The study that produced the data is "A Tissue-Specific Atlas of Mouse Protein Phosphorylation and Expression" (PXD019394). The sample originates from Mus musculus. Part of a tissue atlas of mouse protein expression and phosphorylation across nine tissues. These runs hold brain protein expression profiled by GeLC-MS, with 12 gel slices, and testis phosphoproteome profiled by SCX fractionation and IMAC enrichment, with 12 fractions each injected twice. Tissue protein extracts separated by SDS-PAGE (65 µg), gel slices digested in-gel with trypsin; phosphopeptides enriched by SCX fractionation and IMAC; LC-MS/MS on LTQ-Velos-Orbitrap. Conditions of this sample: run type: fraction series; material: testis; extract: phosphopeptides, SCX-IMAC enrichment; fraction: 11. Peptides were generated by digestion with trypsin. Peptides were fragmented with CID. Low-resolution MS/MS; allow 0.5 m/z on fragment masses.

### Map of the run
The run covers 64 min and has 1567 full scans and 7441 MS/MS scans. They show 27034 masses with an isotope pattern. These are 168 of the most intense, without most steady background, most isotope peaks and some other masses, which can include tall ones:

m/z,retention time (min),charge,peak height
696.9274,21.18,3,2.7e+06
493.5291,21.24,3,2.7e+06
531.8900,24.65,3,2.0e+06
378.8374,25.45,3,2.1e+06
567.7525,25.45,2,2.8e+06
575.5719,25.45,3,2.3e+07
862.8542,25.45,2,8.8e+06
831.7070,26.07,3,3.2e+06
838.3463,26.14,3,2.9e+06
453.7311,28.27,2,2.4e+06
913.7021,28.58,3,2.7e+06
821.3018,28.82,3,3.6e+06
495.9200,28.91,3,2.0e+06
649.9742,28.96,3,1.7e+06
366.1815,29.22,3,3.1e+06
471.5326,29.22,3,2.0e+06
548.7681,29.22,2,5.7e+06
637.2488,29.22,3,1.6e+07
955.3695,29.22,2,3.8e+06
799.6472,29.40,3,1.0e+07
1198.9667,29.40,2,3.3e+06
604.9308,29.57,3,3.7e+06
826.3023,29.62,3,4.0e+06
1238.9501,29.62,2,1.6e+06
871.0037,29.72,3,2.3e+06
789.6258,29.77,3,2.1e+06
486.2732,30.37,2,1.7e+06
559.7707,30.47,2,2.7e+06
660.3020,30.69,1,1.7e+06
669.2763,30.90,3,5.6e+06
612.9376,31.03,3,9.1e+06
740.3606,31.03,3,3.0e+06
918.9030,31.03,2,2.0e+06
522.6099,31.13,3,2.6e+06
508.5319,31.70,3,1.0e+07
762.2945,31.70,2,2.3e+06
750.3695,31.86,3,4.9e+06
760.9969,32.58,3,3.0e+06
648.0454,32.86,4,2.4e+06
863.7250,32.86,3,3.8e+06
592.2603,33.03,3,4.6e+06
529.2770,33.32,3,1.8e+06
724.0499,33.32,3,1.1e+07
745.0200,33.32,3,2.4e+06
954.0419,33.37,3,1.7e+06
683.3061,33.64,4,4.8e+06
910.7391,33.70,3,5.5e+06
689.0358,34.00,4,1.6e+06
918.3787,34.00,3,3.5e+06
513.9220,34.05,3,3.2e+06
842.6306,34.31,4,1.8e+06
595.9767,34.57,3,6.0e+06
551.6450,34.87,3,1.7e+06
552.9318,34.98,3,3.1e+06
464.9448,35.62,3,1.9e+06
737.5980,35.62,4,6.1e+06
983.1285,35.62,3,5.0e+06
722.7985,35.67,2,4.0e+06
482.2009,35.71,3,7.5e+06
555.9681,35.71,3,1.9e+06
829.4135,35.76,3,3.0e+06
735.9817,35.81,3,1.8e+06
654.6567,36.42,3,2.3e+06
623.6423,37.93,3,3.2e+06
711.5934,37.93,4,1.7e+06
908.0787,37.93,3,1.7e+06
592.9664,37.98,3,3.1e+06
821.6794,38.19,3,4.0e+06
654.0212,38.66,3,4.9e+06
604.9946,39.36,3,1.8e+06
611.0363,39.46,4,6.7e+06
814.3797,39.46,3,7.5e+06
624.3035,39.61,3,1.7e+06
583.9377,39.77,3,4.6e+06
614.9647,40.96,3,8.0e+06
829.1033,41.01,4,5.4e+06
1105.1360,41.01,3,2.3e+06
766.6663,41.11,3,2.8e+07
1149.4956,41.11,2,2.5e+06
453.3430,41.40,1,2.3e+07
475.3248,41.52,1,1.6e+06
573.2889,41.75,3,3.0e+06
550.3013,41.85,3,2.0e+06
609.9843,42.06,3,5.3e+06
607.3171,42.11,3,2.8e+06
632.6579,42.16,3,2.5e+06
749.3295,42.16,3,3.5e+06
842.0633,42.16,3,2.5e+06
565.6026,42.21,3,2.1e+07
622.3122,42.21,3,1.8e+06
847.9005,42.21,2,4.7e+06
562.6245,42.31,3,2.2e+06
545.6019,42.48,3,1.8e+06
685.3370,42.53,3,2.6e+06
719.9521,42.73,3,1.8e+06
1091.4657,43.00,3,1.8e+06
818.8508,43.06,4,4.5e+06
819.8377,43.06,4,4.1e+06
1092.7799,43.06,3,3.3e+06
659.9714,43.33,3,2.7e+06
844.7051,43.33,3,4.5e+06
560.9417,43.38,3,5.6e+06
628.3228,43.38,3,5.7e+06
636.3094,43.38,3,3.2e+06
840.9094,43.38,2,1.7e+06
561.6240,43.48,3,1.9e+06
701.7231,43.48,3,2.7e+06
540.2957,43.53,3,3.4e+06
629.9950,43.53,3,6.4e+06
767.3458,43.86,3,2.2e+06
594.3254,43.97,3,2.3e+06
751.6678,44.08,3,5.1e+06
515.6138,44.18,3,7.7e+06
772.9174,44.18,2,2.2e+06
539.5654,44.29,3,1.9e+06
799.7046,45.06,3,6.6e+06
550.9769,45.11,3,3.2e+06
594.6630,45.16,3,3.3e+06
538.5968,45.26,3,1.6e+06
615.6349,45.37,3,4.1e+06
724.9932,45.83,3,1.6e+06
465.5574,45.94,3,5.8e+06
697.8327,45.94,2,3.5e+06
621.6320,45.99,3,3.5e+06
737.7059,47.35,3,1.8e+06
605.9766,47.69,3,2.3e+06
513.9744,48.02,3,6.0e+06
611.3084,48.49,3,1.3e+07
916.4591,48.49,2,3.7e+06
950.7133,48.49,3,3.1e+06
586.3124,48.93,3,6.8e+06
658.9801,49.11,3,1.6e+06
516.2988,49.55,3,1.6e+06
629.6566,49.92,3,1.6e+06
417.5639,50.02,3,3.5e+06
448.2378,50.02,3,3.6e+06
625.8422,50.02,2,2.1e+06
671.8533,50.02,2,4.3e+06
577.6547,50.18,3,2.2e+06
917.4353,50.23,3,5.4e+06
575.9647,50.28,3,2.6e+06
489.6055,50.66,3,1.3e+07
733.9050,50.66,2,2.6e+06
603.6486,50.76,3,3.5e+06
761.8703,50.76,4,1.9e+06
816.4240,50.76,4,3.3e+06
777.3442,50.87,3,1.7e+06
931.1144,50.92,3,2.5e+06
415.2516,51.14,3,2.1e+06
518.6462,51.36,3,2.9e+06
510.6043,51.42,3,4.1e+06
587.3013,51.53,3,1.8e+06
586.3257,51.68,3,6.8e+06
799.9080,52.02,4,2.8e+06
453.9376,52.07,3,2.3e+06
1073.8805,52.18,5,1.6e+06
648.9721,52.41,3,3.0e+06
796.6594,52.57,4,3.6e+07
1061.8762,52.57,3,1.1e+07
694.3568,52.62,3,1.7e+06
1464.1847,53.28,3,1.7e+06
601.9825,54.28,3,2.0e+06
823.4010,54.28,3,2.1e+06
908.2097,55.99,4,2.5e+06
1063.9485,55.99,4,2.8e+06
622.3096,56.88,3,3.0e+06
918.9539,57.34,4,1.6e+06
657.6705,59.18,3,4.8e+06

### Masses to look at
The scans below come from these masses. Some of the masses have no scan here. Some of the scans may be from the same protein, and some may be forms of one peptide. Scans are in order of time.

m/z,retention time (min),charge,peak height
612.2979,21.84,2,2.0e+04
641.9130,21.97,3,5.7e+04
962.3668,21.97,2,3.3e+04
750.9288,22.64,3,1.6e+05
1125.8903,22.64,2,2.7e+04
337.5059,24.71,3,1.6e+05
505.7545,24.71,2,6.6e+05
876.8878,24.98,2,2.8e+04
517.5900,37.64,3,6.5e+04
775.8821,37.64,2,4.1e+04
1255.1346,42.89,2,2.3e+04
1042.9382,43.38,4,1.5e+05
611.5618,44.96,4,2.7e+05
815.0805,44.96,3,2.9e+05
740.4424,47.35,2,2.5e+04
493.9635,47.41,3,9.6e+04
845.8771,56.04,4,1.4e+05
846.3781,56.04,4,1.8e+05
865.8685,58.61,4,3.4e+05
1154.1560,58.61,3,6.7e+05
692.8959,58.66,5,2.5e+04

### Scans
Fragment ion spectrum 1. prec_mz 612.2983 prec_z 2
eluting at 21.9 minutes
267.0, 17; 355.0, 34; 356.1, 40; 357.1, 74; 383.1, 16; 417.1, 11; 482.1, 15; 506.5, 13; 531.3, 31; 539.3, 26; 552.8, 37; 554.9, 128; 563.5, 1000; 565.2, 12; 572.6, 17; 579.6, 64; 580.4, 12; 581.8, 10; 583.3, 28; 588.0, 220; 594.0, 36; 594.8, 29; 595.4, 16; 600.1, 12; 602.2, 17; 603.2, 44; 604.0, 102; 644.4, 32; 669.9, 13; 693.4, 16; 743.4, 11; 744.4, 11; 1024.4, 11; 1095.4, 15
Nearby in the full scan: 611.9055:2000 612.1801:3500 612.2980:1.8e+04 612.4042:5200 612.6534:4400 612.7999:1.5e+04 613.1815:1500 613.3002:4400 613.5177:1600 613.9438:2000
Top hit: KANS(+79.97)VINNQR [0.99]
Protein: Synaptonemal complex protein 2 (Sycp2, Q9CUU3)
Assigned peaks: 383.1 (b(4)-H3PO4), 531.3 (y(4)), 539.3 (y(9)-H2O++), 563.5 (precursor-H3PO4++), 595.4 (b(6)-H3PO4), 603.2 (precursor-H2O++), 644.4 (y(5))

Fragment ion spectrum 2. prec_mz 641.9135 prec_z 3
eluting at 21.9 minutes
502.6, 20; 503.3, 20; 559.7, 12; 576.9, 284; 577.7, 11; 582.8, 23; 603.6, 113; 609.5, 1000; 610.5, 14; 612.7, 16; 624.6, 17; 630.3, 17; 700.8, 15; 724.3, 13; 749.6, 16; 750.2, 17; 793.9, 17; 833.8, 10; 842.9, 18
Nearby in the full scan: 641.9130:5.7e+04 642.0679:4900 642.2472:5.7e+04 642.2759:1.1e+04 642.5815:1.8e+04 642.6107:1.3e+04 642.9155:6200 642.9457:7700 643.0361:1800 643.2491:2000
Top hit: (-17.03)-QKSVS(+79.97)DDDS(+79.97)EETQKGK [0.40]; or (-17.03)-QKSVS(+79.97)DDDSEET(+79.97)QKGK [0.40]
Protein: Synaptonemal complex protein 2 (Sycp2, Q9CUU3), if the peptide is right
Assigned peaks (first sequence): 502.6 (y(9)-H3PO4++), 609.5 (precursor-H3PO4+++)

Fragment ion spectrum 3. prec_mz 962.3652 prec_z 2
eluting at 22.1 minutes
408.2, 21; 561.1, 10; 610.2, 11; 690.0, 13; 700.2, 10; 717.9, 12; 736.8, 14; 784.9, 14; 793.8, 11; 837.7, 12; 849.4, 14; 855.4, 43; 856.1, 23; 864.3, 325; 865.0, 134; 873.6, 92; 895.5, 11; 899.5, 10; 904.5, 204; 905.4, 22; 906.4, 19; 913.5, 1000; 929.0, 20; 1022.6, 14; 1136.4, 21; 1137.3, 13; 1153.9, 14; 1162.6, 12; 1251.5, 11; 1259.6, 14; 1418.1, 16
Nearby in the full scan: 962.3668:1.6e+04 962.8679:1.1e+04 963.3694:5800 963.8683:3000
Top hit: (-17.03)-QKS(+79.97)VS(+79.97)DDDSEETQKGK [0.80]; or (-17.03)-QKS(+79.97)VSDDDS(+79.97)EETQKGK [0.05]
Protein: Synaptonemal complex protein 2 (Sycp2, Q9CUU3)
Assigned peaks (first sequence): 408.2 (b(4)-H3PO4), 690.0 (b(6)-H3PO4), 913.5 (precursor-H3PO4++)

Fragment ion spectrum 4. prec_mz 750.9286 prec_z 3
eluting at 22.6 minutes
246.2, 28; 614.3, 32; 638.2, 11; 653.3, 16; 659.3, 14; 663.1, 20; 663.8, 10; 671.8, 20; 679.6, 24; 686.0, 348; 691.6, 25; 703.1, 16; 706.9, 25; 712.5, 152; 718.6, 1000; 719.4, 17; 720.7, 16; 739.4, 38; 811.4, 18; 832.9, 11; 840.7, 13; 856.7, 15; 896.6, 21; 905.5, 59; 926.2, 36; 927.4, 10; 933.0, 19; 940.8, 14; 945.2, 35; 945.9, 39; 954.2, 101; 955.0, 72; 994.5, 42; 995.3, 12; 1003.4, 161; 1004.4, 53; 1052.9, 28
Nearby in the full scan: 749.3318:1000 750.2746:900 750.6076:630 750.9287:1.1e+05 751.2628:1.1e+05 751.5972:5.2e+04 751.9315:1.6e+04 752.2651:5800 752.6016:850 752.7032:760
Top hit: SGKNS(+79.97)QEDS(+79.97)EDS(+79.97)EEKDVK [0.90]
Protein: Nuclear ubiquitous casein and cyclin-dependent kinase substrate 1 (Nucks1, Q80XU3)
Assigned peaks: 246.2 (y(2)), 614.3 (y(10)-H3PO4++), 671.8 (y(11)-H3PO4++), 712.5 (y(11)-NH3++), 718.6 (precursor-H3PO4+++), 926.2 (b(8)), 945.9 (b(15)++), 954.2 (b(16)-H3PO4++), 994.5 (b(16)-H2O++), 1003.4 (b(16)++), 1052.9 (b(17)++)

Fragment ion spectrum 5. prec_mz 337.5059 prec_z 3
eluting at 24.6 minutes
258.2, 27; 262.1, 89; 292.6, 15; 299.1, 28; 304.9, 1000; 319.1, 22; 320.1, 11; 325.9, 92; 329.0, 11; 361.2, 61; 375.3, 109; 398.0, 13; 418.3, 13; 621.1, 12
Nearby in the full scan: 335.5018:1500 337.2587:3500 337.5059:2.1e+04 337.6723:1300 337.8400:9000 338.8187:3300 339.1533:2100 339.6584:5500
Top hit: KSLS(+79.97)PGVSR [0.95]
Protein: Apoptotic chromatin condensation inducer in the nucleus (Acin1, Q9JIX8)
Assigned peaks: 258.2 (y(5)++), 262.1 (y(2)), 304.9 (precursor-H3PO4+++), 325.9 (b(6)++), 361.2 (y(3)), 375.3 (b(7)++), 418.3 (y(4))

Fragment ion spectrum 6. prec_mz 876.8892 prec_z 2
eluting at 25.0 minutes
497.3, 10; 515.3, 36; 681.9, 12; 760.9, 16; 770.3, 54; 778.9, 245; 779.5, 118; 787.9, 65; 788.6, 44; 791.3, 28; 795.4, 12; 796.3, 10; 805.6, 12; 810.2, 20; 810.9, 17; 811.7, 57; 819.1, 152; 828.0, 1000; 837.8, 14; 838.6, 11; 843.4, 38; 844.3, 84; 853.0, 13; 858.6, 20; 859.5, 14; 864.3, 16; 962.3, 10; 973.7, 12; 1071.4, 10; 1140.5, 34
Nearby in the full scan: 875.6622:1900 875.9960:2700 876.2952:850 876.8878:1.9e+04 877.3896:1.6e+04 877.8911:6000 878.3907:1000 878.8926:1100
Top hit: SASSSSRKS(+79.97)LS(+79.97)PGVSR [0.65]; or S(+79.97)ASSSSRKSLS(+79.97)PGVSR [0.05]
Protein: Apoptotic chromatin condensation inducer in the nucleus (Acin1, Q9JIX8), if the peptide is right
Assigned peaks (first sequence): 515.3 (y(5)), 791.3 (b(8)), 828.0 (precursor-H3PO4++), 864.3 (y(8)-H3PO4), 1140.5 (b(11)-H3PO4)

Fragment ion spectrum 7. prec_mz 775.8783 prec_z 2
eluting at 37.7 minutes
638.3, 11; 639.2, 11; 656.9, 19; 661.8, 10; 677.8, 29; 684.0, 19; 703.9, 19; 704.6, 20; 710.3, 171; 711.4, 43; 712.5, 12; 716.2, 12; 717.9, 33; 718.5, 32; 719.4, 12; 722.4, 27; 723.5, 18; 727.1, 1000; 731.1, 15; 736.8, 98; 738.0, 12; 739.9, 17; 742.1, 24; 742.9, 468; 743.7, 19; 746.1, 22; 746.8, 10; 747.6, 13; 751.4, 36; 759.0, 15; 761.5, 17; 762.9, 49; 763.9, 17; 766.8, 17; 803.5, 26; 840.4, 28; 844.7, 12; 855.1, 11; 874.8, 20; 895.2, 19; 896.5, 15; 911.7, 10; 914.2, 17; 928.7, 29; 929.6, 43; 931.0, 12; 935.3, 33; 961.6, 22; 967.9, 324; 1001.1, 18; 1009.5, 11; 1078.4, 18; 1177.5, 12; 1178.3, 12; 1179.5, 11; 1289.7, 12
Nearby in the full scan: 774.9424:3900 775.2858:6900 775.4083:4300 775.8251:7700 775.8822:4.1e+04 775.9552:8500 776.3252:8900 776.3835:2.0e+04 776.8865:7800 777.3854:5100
Top hit: SREPLQAINS(+79.97)VEK [0.95]
Protein: Synaptonemal complex protein 2 (Sycp2, Q9CUU3)
Assigned peaks: 727.1 (precursor-H3PO4++), 751.4 (y(6)-H2O), 840.4 (y(7))

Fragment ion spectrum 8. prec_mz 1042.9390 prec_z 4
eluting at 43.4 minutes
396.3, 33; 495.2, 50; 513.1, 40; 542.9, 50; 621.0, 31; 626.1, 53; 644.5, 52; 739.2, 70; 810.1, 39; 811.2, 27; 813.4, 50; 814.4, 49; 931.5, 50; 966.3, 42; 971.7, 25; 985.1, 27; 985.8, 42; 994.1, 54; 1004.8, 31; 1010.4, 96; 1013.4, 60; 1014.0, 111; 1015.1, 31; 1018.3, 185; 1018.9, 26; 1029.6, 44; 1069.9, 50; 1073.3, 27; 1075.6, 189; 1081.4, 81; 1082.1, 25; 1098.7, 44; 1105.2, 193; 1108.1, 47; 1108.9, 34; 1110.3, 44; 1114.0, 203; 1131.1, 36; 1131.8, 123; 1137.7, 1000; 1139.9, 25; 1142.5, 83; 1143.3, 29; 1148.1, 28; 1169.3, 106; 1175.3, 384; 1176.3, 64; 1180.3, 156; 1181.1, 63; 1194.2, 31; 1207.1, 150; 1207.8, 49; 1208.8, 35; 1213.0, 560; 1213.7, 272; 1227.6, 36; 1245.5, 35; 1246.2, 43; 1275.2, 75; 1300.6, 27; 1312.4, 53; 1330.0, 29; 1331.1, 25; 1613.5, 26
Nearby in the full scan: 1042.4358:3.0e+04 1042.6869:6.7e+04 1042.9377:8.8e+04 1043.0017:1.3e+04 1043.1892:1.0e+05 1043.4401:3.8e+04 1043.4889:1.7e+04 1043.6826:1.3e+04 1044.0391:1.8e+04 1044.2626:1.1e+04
Top hit: ESQSVLIADGDGSEVSDEEEAS(+79.97)FPSEERKPGAGEDT(+79.97)PR as its M+2 isotope [0.20]; or ESQSVLIADGDGS(+79.97)EVSDEEEASFPSEERKPGAGEDT(+79.97)PR as its M+2 isotope [0.15]; or ESQSVLIADGDGS(+79.97)EVS(+79.97)DEEEASFPSEERKPGAGEDTPR as its M+2 isotope [0.10]; or ESQSVLIADGDGS(+79.97)EVSDEEEAS(+79.97)FPSEERKPGAGEDTPR as its M+2 isotope [0.05]
Protein: Cyclin-G-associated kinase (Gak, Q99KY4), if the peptide is right
Assigned peaks (first sequence): 644.5 (b(6)), 1010.4 (y(17)++), 1075.6 (y(29)+++), 1081.4 (y(30)-H3PO4+++), 1105.2 (y(31)-H3PO4+++), 1114.0 (y(30)+++), 1131.8 (y(31)-H2O+++ or y(31)-NH3+++), 1137.7 (y(31)+++), 1142.5 (y(32)-H3PO4+++), 1169.3 (y(32)-H2O+++), 1175.3 (y(20)++ or y(32)+++), 1180.3 (y(33)-H3PO4+++), 1207.1 (y(33)-H2O+++), 1213.0 (y(33)+++)

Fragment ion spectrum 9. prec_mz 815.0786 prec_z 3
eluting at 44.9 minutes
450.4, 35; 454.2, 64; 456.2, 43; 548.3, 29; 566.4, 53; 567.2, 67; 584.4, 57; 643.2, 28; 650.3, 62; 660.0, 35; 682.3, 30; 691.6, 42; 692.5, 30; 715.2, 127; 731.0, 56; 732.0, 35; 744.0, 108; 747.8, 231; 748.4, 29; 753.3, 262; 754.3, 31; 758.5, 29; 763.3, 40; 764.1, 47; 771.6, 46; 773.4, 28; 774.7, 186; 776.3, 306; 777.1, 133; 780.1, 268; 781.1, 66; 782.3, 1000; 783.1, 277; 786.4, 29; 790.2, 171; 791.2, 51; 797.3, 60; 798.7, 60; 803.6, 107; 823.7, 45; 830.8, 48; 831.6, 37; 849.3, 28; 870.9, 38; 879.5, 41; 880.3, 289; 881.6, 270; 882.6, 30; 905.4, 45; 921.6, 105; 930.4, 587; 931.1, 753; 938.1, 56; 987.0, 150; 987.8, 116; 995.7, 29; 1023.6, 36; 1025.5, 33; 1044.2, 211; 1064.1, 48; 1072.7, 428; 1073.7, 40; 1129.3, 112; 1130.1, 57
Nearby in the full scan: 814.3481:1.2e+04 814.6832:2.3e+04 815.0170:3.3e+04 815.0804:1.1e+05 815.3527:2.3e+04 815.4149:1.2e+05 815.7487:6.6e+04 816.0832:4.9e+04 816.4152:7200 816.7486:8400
Top hit: VSIGNITLSPAVSRHS(+79.97)PVQMNR [0.80]; or VSIGNITLSPAVS(+79.97)RHSPVQMNR [0.15]; or VSIGNITLS(+79.97)PAVSRHSPVQMNR [0.05]
Protein: F-BAR domain only protein 2 (Fcho2, Q3UQN2)
Assigned peaks (first sequence): 548.3 (y(4)), 584.4 (b(6)), 753.3 (y(20)+++), 774.7 (y(14)-H3PO4++), 780.1 (y(13)++), 880.3 (y(15)++), 881.6 (y(16)-H3PO4++), 921.6 (y(16)-H2O++), 930.4 (y(16)++), 938.1 (y(17)-H3PO4++), 987.0 (y(17)++), 1023.6 (y(19)-H3PO4++), 1044.2 (y(18)++), 1072.7 (y(19)++), 1129.3 (y(20)++)

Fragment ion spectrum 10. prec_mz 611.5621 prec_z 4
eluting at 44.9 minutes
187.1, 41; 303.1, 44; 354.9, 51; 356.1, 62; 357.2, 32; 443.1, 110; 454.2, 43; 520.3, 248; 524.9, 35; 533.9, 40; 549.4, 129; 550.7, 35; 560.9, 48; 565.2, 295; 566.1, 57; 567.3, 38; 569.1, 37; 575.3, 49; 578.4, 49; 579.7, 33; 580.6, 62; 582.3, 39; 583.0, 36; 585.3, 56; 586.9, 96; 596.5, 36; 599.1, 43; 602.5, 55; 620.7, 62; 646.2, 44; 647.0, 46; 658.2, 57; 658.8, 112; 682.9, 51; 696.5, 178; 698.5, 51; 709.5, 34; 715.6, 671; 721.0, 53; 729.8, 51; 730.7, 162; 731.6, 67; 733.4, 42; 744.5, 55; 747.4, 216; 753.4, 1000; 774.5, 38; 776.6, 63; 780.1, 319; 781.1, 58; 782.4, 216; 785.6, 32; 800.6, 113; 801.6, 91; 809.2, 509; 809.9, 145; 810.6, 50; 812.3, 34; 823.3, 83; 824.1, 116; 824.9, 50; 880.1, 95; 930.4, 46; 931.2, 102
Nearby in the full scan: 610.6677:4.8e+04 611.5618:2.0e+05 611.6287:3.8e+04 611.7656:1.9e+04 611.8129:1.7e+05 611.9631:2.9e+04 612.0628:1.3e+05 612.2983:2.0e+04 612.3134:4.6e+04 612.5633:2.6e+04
Top hit: VSIGNITLSPAVSRHS(+79.97)PVQMNR [0.90]; or VSIGNITLSPAVS(+79.97)RHSPVQMNR [0.05]
Protein: F-BAR domain only protein 2 (Fcho2, Q3UQN2)
Assigned peaks (first sequence): 187.1 (b(2)), 454.2 (b(5)-NH3), 520.3 (y(13)+++), 549.4 (y(14)+++), 698.5 (b(14)++), 715.6 (y(19)+++), 744.5 (y(6)), 753.4 (y(20)+++), 774.5 (y(14)-H3PO4++), 780.1 (y(13)++), 782.4 (y(21)+++), 823.3 (y(14)++), 880.1 (y(15)++)

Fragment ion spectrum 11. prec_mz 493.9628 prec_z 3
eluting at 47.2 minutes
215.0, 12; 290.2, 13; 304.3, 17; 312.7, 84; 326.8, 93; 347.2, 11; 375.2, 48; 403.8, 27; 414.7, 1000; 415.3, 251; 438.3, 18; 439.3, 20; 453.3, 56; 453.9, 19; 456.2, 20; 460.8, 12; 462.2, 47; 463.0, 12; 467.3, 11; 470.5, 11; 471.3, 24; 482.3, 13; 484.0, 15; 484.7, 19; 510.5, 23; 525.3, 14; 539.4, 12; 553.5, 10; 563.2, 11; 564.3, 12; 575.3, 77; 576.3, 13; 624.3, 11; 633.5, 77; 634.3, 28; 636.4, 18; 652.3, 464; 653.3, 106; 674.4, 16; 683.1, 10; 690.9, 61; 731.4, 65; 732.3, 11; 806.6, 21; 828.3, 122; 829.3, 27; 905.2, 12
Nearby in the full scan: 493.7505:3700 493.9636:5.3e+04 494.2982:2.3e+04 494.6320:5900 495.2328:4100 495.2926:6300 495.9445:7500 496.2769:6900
Top hit: VDKPVLPGVLDISK [0.99]
Protein: Synaptonemal complex protein 2 (Sycp2, Q9CUU3)
Assigned peaks: 326.8 (b(6)++), 375.2 (b(7)++), 403.8 (b(8)++), 414.7 (y(8)++), 453.3 (b(9)++), 462.2 (y(4)), 463.0 (y(4) iso1), 471.3 (y(9)++), 575.3 (y(5)), 576.3 (y(5) iso1), 633.5 (y(12)++), 652.3 (b(6)), 653.3 (b(6) iso1), 690.9 (y(13)++), 806.6 (b(8)), 828.3 (y(8)), 829.3 (y(8) iso1)

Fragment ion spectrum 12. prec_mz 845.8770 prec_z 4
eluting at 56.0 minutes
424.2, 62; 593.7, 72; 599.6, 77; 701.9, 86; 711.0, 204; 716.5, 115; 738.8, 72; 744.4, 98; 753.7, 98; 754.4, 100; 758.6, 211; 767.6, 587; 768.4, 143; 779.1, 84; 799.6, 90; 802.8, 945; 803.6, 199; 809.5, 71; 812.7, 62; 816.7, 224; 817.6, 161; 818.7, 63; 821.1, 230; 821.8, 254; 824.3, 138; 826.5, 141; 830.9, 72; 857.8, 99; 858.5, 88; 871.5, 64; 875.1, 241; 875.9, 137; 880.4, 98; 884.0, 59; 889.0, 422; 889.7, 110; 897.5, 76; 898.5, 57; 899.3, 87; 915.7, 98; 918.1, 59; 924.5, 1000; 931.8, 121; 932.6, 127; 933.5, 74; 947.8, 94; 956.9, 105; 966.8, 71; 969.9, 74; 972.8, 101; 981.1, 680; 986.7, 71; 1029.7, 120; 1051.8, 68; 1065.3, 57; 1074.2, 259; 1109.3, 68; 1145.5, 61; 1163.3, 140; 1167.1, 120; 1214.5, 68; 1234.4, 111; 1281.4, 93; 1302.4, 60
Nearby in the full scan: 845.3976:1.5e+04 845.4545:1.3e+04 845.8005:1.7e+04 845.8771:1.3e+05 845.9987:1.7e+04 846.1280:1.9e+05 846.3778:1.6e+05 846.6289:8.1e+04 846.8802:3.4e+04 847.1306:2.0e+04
Top hit: KVPVPEGLDLDAWINEPPSDS(+79.97)ES(+79.97)EDEKPK [0.40]; or KVPVPEGLDLDAWINEPPS(+79.97)DSES(+79.97)EDEKPK [0.25]; or KVPVPEGLDLDAWINEPPS(+79.97)DS(+79.97)ESEDEKPK [0.20]
Protein: AP-3 complex subunit delta-1 (Ap3d1, O54774)
Assigned peaks (first sequence): 424.2 (b(4)), 711.0 (b(13)++), 716.5 (y(17)+++), 758.6 (b(14)-H2O++), 767.6 (b(14)++), 802.8 (y(13)++), 858.5 (y(14)-H2O++), 889.0 (b(16)++), 924.5 (y(15)++), 981.1 (y(16)++), 1029.7 (b(19)++), 1074.2 (y(17)++), 1109.3 (y(18)++), 1145.5 (b(11)-H2O), 1167.1 (y(19)++), 1214.5 (y(20)-H2O++), 1281.4 (y(21)++)

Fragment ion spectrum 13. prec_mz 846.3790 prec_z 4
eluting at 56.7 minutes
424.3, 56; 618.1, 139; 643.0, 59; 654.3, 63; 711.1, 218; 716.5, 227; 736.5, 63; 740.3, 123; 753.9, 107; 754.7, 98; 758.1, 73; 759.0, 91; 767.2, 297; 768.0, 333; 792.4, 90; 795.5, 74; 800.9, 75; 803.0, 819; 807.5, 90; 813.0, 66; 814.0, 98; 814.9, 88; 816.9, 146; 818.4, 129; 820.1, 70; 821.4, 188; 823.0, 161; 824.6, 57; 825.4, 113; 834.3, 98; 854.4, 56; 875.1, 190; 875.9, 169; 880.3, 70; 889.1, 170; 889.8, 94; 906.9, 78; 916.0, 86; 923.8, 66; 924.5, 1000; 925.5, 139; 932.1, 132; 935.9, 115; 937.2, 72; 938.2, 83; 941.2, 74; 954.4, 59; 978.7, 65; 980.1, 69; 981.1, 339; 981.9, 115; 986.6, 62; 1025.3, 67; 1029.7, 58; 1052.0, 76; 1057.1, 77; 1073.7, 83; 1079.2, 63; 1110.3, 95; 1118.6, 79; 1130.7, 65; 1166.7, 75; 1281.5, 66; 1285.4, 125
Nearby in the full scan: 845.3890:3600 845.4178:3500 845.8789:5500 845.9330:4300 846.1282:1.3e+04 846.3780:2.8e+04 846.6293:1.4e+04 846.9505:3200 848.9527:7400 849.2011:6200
Top hit: KVPVPEGLDLDAWINEPPSDS(+79.97)ES(+79.97)EDEKPK as its M+2 isotope [0.50]; or KVPVPEGLDLDAWINEPPS(+79.97)DSES(+79.97)EDEKPK as its M+2 isotope [0.25]; or KVPVPEGLDLDAWINEPPS(+79.97)DS(+79.97)ESEDEKPK as its M+2 isotope [0.20]
Protein: AP-3 complex subunit delta-1 (Ap3d1, O54774)
Assigned peaks (first sequence): 424.3 (b(4)), 618.1 (b(12)++), 711.1 (b(13)++), 716.5 (y(17)+++), 740.3 (y(18)+++), 767.2 (b(14)++), 803.0 (y(13)++), 818.4 (y(14)-H3PO4++), 821.4 (precursor-H3PO4++++), 824.6 (b(15)++), 889.1 (b(16)++), 924.5 (y(15)++), 932.1 (y(16)-H3PO4++), 981.1 (y(16)++), 1029.7 (b(19)++), 1073.7 (y(17)++)

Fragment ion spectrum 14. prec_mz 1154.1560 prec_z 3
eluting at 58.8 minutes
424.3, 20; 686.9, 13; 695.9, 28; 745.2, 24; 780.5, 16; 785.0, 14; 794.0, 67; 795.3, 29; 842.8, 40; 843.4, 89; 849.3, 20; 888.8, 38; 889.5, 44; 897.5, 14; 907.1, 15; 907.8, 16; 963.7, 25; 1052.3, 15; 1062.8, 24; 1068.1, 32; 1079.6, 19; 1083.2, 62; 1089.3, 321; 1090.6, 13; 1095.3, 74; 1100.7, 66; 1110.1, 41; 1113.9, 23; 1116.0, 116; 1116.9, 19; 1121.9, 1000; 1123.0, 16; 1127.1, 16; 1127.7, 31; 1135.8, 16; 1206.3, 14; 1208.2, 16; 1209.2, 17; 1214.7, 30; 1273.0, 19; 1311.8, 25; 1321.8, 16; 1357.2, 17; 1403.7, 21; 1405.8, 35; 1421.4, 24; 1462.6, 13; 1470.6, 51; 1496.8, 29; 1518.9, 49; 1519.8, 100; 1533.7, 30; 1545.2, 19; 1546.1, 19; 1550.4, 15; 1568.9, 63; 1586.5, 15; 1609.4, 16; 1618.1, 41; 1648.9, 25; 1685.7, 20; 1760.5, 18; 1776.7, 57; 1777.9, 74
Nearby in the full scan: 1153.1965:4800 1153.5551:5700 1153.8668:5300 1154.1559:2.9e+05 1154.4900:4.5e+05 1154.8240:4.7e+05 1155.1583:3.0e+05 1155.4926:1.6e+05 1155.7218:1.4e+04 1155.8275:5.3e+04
Top hit: KVPVPEGLDLDAWINEPPS(+79.97)DS(+79.97)ES(+79.97)EDEKPK [0.90]
Protein: AP-3 complex subunit delta-1 (Ap3d1, O54774)
Assigned peaks: 888.8 (b(16)++), 1100.7 (y(18)-H3PO4++), 1113.9 (y(17)++), 1121.9 (precursor-H3PO4+++), 1214.7 (y(20)-H3PO4++), 1403.7 (b(13)-NH3), 1421.4 (y(24)-H3PO4++), 1533.7 (b(14)), 1618.1 (y(28)-H3PO4++), 1648.9 (b(28)-H2O++)

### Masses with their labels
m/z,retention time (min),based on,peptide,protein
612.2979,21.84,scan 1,KANS(+79.97)VINNQR,Sycp2
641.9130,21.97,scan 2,(-17.03)-QKSVS(+79.97)DDDS(+79.97)EETQKGK (only a guess),"Sycp2, if the peptide is right"
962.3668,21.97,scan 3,(-17.03)-QKS(+79.97)VS(+79.97)DDDSEETQKGK (site uncertain),Sycp2
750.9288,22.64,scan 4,SGKNS(+79.97)QEDS(+79.97)EDS(+79.97)EEKDVK,Nucks1
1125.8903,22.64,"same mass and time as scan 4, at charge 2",SGKNS(+79.97)QEDS(+79.97)EDS(+79.97)EEKDVK,Nucks1
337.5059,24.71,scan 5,KSLS(+79.97)PGVSR,Acin1
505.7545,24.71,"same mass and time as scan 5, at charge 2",KSLS(+79.97)PGVSR,Acin1
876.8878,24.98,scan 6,SASSSSRKS(+79.97)LS(+79.97)PGVSR (uncertain),"Acin1, if the peptide is right"
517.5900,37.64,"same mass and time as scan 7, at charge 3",SREPLQAINS(+79.97)VEK,Sycp2
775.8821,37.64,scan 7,SREPLQAINS(+79.97)VEK,Sycp2
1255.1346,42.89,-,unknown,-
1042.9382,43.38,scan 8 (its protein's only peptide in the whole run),ESQSVLIADGDGSEVSDEEEAS(+79.97)FPSEERKPGAGEDT(+79.97)PR as its M+2 isotope (only a guess),"Gak, if the peptide is right (rests on one peptide)"
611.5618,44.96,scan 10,VSIGNITLSPAVSRHS(+79.97)PVQMNR (site uncertain),Fcho2
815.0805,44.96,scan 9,VSIGNITLSPAVSRHS(+79.97)PVQMNR (site uncertain),Fcho2
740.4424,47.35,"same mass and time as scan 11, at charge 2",VDKPVLPGVLDISK,Sycp2
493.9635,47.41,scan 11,VDKPVLPGVLDISK,Sycp2
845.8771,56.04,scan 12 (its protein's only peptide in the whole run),KVPVPEGLDLDAWINEPPSDS(+79.97)ES(+79.97)EDEKPK (site uncertain),Ap3d1 (rests on one peptide)
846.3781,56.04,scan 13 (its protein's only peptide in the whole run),KVPVPEGLDLDAWINEPPSDS(+79.97)ES(+79.97)EDEKPK as its M+2 isotope (site uncertain),Ap3d1 (rests on one peptide)
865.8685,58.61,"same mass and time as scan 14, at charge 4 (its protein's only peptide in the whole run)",KVPVPEGLDLDAWINEPPS(+79.97)DS(+79.97)ES(+79.97)EDEKPK,Ap3d1 (rests on one peptide)
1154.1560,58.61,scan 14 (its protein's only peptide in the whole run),KVPVPEGLDLDAWINEPPS(+79.97)DS(+79.97)ES(+79.97)EDEKPK,Ap3d1 (rests on one peptide)
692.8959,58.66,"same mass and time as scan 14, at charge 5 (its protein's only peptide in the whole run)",KVPVPEGLDLDAWINEPPS(+79.97)DS(+79.97)ES(+79.97)EDEKPK,Ap3d1 (rests on one peptide)

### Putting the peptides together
- Scans 1, 3, 7 and 11: 4 peptides of Synaptonemal complex protein 2 (Sycp2, Q9CUU3). These scans cover residues 500-512, 584-597, 642-657 and 1180-1189 of its 1500 residues. Scan 2 may belong here too.